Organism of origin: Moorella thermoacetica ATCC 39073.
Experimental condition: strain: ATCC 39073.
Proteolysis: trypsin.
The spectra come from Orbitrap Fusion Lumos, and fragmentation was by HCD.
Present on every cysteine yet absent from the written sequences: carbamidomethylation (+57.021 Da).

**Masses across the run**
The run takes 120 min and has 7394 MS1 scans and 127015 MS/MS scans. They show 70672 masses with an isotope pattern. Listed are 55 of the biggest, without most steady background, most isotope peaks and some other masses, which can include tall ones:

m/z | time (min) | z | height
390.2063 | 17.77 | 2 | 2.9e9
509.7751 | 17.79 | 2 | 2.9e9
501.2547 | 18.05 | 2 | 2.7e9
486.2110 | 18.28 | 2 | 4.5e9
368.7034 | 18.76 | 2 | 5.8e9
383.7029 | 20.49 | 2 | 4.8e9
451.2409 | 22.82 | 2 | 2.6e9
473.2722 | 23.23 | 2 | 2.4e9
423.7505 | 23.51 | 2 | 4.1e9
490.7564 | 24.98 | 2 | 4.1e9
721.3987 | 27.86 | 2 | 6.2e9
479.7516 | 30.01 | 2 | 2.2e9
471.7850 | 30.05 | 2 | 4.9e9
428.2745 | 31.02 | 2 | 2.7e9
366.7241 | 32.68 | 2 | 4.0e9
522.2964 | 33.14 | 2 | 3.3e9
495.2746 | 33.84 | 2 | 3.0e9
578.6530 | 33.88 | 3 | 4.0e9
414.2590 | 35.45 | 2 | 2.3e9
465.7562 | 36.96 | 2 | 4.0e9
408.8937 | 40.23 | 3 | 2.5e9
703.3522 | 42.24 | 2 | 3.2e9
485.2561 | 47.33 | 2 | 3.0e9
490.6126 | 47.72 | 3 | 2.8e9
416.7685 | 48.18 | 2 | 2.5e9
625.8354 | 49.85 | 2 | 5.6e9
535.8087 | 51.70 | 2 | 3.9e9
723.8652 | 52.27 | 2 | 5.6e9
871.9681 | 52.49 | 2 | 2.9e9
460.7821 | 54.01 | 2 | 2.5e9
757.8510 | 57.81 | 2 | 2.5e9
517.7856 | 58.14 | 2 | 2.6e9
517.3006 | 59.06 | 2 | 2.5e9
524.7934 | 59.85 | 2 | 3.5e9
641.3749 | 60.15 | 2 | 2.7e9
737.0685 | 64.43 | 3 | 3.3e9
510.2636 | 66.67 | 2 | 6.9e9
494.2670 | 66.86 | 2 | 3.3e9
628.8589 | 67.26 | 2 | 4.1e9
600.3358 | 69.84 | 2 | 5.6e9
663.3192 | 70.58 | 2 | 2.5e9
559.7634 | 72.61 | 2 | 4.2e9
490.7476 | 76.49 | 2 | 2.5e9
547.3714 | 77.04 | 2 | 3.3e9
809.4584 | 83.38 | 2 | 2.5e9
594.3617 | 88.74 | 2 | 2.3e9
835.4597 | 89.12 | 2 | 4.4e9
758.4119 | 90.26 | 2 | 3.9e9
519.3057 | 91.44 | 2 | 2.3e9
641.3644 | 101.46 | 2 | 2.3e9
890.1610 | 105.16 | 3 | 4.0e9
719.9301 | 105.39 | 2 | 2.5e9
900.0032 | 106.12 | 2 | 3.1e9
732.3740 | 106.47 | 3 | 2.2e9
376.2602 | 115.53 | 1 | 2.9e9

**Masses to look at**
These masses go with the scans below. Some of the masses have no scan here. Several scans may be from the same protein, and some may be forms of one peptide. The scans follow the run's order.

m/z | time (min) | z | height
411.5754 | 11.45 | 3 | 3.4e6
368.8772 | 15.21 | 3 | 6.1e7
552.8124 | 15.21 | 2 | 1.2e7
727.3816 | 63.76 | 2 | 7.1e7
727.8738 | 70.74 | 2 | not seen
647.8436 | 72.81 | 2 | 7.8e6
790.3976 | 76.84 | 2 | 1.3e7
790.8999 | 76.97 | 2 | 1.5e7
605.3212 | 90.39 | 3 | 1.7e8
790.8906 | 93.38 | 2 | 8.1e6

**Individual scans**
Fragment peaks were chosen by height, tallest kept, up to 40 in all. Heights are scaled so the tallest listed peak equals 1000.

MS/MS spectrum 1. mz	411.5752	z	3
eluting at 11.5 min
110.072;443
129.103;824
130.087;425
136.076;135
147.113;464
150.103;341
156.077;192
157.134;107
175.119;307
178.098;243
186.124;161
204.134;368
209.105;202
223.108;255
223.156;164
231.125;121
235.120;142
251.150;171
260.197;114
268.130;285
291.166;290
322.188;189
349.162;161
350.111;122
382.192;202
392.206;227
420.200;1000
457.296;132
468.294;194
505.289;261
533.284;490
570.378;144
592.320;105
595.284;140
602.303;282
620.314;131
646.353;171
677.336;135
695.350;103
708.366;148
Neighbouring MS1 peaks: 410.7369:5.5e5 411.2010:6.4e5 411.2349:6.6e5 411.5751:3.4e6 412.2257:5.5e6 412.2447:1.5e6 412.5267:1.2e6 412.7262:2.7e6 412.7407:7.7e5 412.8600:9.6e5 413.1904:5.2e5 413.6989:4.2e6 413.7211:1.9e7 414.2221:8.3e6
Best match: KHIESGIAHIK
Assignment confidence: 90%
Marked peaks:
| m/z | ion |
|---|---|
| 110.072 | imm. H |
| 129.103 | y1-H2O |
| 130.087 | y1-NH3 |
| 147.113 | y1 |
| 260.197 | y2 |
| 468.294 | y4 |

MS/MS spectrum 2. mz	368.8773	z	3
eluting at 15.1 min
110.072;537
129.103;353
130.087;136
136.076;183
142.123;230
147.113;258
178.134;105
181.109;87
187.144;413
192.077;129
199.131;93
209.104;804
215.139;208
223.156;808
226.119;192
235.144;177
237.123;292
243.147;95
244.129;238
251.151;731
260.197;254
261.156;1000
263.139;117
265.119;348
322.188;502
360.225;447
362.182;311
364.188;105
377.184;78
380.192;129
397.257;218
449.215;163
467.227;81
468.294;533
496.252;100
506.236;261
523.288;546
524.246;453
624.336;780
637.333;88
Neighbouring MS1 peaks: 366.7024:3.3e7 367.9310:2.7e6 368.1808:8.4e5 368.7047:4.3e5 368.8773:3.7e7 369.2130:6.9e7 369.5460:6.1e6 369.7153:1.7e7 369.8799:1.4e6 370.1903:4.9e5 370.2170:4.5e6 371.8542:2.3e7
Against scan 1, the neutral mass is about 128.09 Da lighter. Shared peaks include scan 1's y1, y2 and y4.
Best match: HIESGIAHIK
Assignment confidence: 99%
Marked peaks:
| m/z | ion |
|---|---|
| 110.072 | imm. H |
| 129.103 | y1-H2O |
| 130.087 | y1-NH3 |
| 147.113 | y1 |
| 181.109 | internal AH-CO |
| 199.131 | y3^2+ |
| 209.104 | internal AH |
| 223.156 | a2 |
| 251.151 | b2 |
| 260.197 | y2 |
| 322.188 | internal IAH |
| 362.182 | b3-H2O |
| 380.192 | b3 |
| 397.257 | y3 |
| 449.215 | b4-H2O |
| 467.227 | b4 |
| 468.294 | y4 |
| 496.252 | a5 |
| 506.236 | b5-H2O |
| 524.246 | b5 |
| 637.333 | b6 |

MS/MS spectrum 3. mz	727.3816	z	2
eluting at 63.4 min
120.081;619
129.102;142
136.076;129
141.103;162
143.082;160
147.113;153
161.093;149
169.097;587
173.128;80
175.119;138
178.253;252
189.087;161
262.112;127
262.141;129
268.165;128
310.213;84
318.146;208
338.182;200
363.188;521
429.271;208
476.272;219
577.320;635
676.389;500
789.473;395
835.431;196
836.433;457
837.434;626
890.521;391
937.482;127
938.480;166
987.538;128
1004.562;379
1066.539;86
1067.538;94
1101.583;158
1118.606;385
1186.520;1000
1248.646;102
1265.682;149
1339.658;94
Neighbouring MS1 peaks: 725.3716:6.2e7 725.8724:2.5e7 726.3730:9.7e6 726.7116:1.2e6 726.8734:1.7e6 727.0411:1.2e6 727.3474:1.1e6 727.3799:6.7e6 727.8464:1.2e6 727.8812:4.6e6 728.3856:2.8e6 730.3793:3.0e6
Best match: STFNNTLVTITDK
Assignment confidence: 99%
Marked peaks:
| m/z | ion |
|---|---|
| 120.081 | imm. F |
| 129.102 | y1-H2O |
| 147.113 | y1 |
| 161.093 | a2 |
| 189.087 | b2 |
| 262.141 | y2 |
| 318.146 | b3-H2O |
| 363.188 | y3 |
| 476.272 | y4 |
| 577.320 | y5 |
| 676.389 | y6 |
| 789.473 | y7 |
| 890.521 | y8 |
| 987.538 | y9-NH3 |
| 1004.562 | y9 |
| 1101.583 | y10-NH3 |
| 1118.606 | y10 |
| 1248.646 | y11-NH3 |
| 1265.682 | y11 |

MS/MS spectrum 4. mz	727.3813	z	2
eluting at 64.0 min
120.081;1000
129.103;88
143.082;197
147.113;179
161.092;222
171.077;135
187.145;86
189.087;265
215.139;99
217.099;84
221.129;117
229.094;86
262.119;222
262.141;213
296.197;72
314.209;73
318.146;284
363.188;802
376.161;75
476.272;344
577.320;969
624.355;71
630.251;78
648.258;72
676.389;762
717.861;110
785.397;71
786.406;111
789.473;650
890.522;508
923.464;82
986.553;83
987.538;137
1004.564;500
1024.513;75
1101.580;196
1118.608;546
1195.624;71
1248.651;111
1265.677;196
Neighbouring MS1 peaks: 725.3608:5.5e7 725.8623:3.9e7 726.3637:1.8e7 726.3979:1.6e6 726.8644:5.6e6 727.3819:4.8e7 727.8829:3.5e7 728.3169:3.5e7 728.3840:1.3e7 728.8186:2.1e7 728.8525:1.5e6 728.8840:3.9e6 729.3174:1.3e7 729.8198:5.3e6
The same precursor as scan 3. Recurring here: scan 3's y4, y5, y6, y7, y8, y9, y10 and y11.
Best match: STFNNTLVTITDK
Assignment confidence: 99%
Marked peaks:
| m/z | ion |
|---|---|
| 120.081 | imm. F |
| 129.103 | y1-H2O |
| 147.113 | y1 |
| 161.092 | a2 |
| 171.077 | b2-H2O |
| 187.145 | internal TL-CO |
| 189.087 | b2 |
| 215.139 | internal TL |
| 229.094 | internal NN |
| 262.119 | internal FN |
| 262.141 | y2 |
| 296.197 | internal TLV-H2O |
| 314.209 | internal TLV |
| 318.146 | b3-H2O |
| 363.188 | y3 |
| 376.161 | internal FNN |
| 476.272 | y4 |
| 577.320 | y5 |
| 648.258 | b6-NH3 |
| 676.389 | y6 |
| 789.473 | y7 |
| 890.522 | y8 |
| 986.553 | y9-H2O |
| 987.538 | y9-NH3 |
| 1004.564 | y9 |
| 1101.580 | y10-NH3 |
| 1118.608 | y10 |
| 1248.651 | y11-NH3 |
| 1265.677 | y11 |

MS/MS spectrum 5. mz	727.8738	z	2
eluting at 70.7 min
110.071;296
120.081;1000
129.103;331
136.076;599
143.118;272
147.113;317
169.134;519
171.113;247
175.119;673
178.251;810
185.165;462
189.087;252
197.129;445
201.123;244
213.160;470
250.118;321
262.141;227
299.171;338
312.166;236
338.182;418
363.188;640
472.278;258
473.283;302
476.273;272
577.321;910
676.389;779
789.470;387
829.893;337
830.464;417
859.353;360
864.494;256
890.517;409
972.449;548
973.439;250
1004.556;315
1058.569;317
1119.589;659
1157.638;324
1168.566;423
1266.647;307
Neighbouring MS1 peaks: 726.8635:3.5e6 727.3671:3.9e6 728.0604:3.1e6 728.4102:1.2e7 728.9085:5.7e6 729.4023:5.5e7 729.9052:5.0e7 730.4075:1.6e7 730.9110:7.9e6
Against scan 3, the neutral mass is about 0.98 Da heavier. Shared peaks include scan 3's y2, y3, y4, y5, y6, y7, y8 and y9. Moved by the same mass: that scan's y10 to 1119.589, y11 to 1266.647.
Best match: STFN[Deamidated]NTLVTITDK
Assignment confidence: 95%
Marked peaks:
| m/z | ion |
|---|---|
| 120.081 | imm. F |
| 129.103 | y1-H2O |
| 147.113 | y1 |
| 189.087 | b2 |
| 262.141 | y2 |
| 363.188 | y3 |
| 476.273 | y4 |
| 577.321 | y5 |
| 676.389 | y6 |
| 789.470 | y7 |
| 890.517 | y8 |
| 1004.556 | y9 |
| 1119.589 | y10 |
| 1266.647 | y11 |

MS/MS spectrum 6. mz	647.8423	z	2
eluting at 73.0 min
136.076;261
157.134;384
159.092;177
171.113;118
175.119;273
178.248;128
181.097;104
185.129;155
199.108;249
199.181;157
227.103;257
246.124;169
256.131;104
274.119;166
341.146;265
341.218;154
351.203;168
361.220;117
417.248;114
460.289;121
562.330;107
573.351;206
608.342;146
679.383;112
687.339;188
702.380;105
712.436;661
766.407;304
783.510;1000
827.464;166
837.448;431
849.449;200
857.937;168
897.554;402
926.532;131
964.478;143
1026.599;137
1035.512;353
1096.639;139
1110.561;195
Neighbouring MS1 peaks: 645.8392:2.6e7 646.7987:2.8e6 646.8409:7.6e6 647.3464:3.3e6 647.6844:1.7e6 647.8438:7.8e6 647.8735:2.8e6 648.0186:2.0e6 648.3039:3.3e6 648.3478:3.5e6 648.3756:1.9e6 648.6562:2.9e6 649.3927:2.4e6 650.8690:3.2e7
Best match: AISWASAGTVGFK
Assignment confidence: 99%
Marked peaks:
| m/z | ion |
|---|---|
| 157.134 | a2 |
| 159.092 | imm. W |
| 185.129 | b2 |
| 351.203 | y3 |
| 608.342 | y6 |
| 679.383 | y7 |
| 766.407 | y8 |
| 837.448 | y9 |
| 1110.561 | y11 |

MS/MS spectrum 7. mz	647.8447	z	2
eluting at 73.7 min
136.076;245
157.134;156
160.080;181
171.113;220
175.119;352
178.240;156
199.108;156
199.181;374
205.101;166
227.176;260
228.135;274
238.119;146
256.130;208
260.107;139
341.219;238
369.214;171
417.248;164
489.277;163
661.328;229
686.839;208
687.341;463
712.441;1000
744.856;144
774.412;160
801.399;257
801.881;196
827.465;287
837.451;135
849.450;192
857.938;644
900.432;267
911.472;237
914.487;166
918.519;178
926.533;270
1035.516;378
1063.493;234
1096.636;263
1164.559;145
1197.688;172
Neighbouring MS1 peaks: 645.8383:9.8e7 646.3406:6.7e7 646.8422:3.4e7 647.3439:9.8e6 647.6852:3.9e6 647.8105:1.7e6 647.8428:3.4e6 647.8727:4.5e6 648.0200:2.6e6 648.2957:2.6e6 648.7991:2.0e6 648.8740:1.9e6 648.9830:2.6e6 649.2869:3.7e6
Best match: AISWASAGTVGFK
Assignment confidence: 45%
Marked peaks:
| m/z | ion |
|---|---|
| 157.134 | a2 |
| 687.341 | b7 |
| 837.451 | y9 |

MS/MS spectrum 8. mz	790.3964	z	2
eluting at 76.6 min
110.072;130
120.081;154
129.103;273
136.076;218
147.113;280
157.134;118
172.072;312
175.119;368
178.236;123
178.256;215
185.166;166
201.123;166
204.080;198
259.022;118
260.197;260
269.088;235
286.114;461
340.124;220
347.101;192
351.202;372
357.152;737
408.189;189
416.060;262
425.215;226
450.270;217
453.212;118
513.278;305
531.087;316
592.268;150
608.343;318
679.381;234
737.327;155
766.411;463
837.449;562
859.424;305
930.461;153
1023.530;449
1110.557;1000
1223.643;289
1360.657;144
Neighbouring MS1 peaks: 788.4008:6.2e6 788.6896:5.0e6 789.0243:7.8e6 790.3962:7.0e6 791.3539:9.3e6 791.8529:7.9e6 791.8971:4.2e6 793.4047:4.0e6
Relative to scan 6, this peptide measures about 285.11 Da heavier. The peaks in common include scan 6's y3, y6, y7, y8, y9 and y11.
Best match: NGNAISWASAGTVGFK
Assignment confidence: 99%
Marked peaks:
| m/z | ion |
|---|---|
| 120.081 | imm. F |
| 129.103 | y1-H2O |
| 147.113 | y1 |
| 172.072 | b2 |
| 201.123 | internal IS |
| 269.088 | b3-NH3 |
| 286.114 | b3 |
| 340.124 | b4-NH3 |
| 351.202 | y3 |
| 357.152 | b4 |
| 450.270 | y4 |
| 453.212 | b5-NH3 |
| 608.343 | y6 |
| 679.381 | y7 |
| 766.411 | y8 |
| 837.449 | y9 |
| 1023.530 | y10 |
| 1110.557 | y11 |
| 1223.643 | y12 |

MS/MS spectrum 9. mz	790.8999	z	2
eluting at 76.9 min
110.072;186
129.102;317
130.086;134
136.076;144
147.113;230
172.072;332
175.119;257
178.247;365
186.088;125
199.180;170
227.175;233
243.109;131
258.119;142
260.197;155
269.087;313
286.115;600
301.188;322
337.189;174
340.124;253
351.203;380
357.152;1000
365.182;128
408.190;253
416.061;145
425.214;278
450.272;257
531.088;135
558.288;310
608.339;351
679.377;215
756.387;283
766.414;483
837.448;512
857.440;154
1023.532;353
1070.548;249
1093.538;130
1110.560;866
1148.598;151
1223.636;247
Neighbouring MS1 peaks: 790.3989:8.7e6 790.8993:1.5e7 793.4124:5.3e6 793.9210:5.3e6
Best match: NGNAISWASAGTVGFK picked at isotope +1
Assignment confidence: 99%
Marked peaks:
| m/z | ion |
|---|---|
| 129.102 | y1-H2O |
| 130.086 | y1-NH3 |
| 147.113 | y1 |
| 172.072 | b2 |
| 186.088 | internal NA |
| 243.109 | internal GNA |
| 258.119 | a3 |
| 269.087 | b3-NH3 |
| 286.115 | b3 |
| 340.124 | b4-NH3 |
| 351.203 | y3 |
| 357.152 | b4 |
| 450.272 | y4 |
| 608.339 | y6 |
| 679.377 | y7 |
| 766.414 | y8 |
| 837.448 | y9 |
| 1023.532 | y10 |
| 1093.538 | y11-NH3 |
| 1110.560 | y11 |
| 1223.636 | y12 |

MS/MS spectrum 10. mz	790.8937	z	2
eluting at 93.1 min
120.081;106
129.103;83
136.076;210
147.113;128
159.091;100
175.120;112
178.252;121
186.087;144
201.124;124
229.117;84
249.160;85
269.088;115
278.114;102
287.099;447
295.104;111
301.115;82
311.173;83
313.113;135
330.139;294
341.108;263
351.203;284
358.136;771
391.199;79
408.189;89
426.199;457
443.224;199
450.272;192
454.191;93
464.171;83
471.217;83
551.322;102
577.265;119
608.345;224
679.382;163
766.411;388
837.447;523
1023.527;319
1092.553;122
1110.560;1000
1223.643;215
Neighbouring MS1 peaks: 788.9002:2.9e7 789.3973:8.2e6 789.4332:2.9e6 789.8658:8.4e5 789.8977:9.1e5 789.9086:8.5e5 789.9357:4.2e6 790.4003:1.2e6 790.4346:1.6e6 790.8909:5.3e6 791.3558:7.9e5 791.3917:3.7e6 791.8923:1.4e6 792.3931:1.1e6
Compared with scan 8, this peptide measures about 0.99 Da heavier. The peaks in common include scan 8's y4, y6, y7, y8, y9, y10, y11 and y12.
Best match: N[Deamidated]GNAISWASAGTVGFK
Assignment confidence: 75%
Other possibilities: NGN[Deamidated]AISWASAGTVGFK (20%)
These differ only in where the modification sits.
Marked peaks (best match):
| m/z | ion |
|---|---|
| 120.081 | imm. F |
| 129.103 | y1-H2O |
| 147.113 | y1 |
| 159.091 | imm. W |
| 186.087 | internal NA |
| 201.124 | internal IS |
| 269.088 | b3-H2O |
| 287.099 | b3 |
| 330.139 | a4 |
| 341.108 | b4-NH3 |
| 351.203 | y3 |
| 358.136 | b4 |
| 443.224 | a5 |
| 450.272 | y4 |
| 454.191 | b5-NH3 |
| 471.217 | b5 |
| 551.322 | y5 |
| 608.345 | y6 |
| 679.382 | y7 |
| 766.411 | y8 |
| 837.447 | y9 |
| 1023.527 | y10 |
| 1092.553 | y11-H2O |
| 1110.560 | y11 |
| 1223.643 | y12 |

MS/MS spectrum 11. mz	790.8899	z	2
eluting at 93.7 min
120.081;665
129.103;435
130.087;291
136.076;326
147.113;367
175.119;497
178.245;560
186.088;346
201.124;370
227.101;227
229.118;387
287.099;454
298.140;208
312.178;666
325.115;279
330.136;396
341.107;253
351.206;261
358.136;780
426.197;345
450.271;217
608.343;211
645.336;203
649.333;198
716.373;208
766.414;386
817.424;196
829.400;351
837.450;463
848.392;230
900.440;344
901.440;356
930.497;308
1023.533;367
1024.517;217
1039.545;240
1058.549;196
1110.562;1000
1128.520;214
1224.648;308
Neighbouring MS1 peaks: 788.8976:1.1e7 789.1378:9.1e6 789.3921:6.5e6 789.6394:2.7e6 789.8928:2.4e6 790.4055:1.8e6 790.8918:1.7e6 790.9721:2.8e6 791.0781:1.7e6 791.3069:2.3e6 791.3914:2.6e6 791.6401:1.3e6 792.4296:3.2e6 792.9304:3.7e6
Relative to scan 8, this peptide measures about 0.99 Da heavier. The peaks in common include scan 8's y1, y3, y4, y6, y8, y9, y10 and y11. Shifted by that mass: that scan's b3 to 287.099, b4 to 358.136.
Best match: N[Deamidated]GNAISWASAGTVGFK
Assignment confidence: 85%
Other possibilities: NGN[Deamidated]AISWASAGTVGFK (15%)
These differ only in where the modification sits.
Marked peaks (best match):
| m/z | ion |
|---|---|
| 120.081 | imm. F |
| 129.103 | y1-H2O |
| 130.087 | y1-NH3 |
| 147.113 | y1 |
| 287.099 | b3 |
| 341.107 | b4-NH3 |
| 351.206 | y3 |
| 358.136 | b4 |
| 450.271 | y4 |
| 608.343 | y6 |
| 766.414 | y8 |
| 837.450 | y9 |
| 1023.533 | y10 |
| 1110.562 | y11 |

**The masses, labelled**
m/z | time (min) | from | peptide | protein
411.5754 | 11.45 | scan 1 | KHIESGIAHIK | rpsK
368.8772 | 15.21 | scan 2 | HIESGIAHIK | rpsK
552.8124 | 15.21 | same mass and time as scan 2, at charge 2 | HIESGIAHIK | rpsK
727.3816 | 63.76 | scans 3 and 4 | STFNNTLVTITDK | rpsK
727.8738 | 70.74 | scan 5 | STFN[Deamidated]NTLVTITDK | rpsK
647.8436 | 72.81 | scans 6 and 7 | AISWASAGTVGFK | rpsK
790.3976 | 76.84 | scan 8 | NGNAISWASAGTVGFK | rpsK
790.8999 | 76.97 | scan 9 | NGNAISWASAGTVGFK picked at isotope +1 | rpsK
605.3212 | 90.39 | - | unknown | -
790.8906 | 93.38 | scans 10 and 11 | N[Deamidated]GNAISWASAGTVGFK (site uncertain) | rpsK

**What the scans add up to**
- Scans 1, 2, 3, 4, 5, 6, 8, 9, 10 and 11: 5 peptides of Small ribosomal subunit protein uS11 (rpsK, Q2RFS4). These scans cover residues 15-54 of its 130 residues. Scan 7 may belong here too.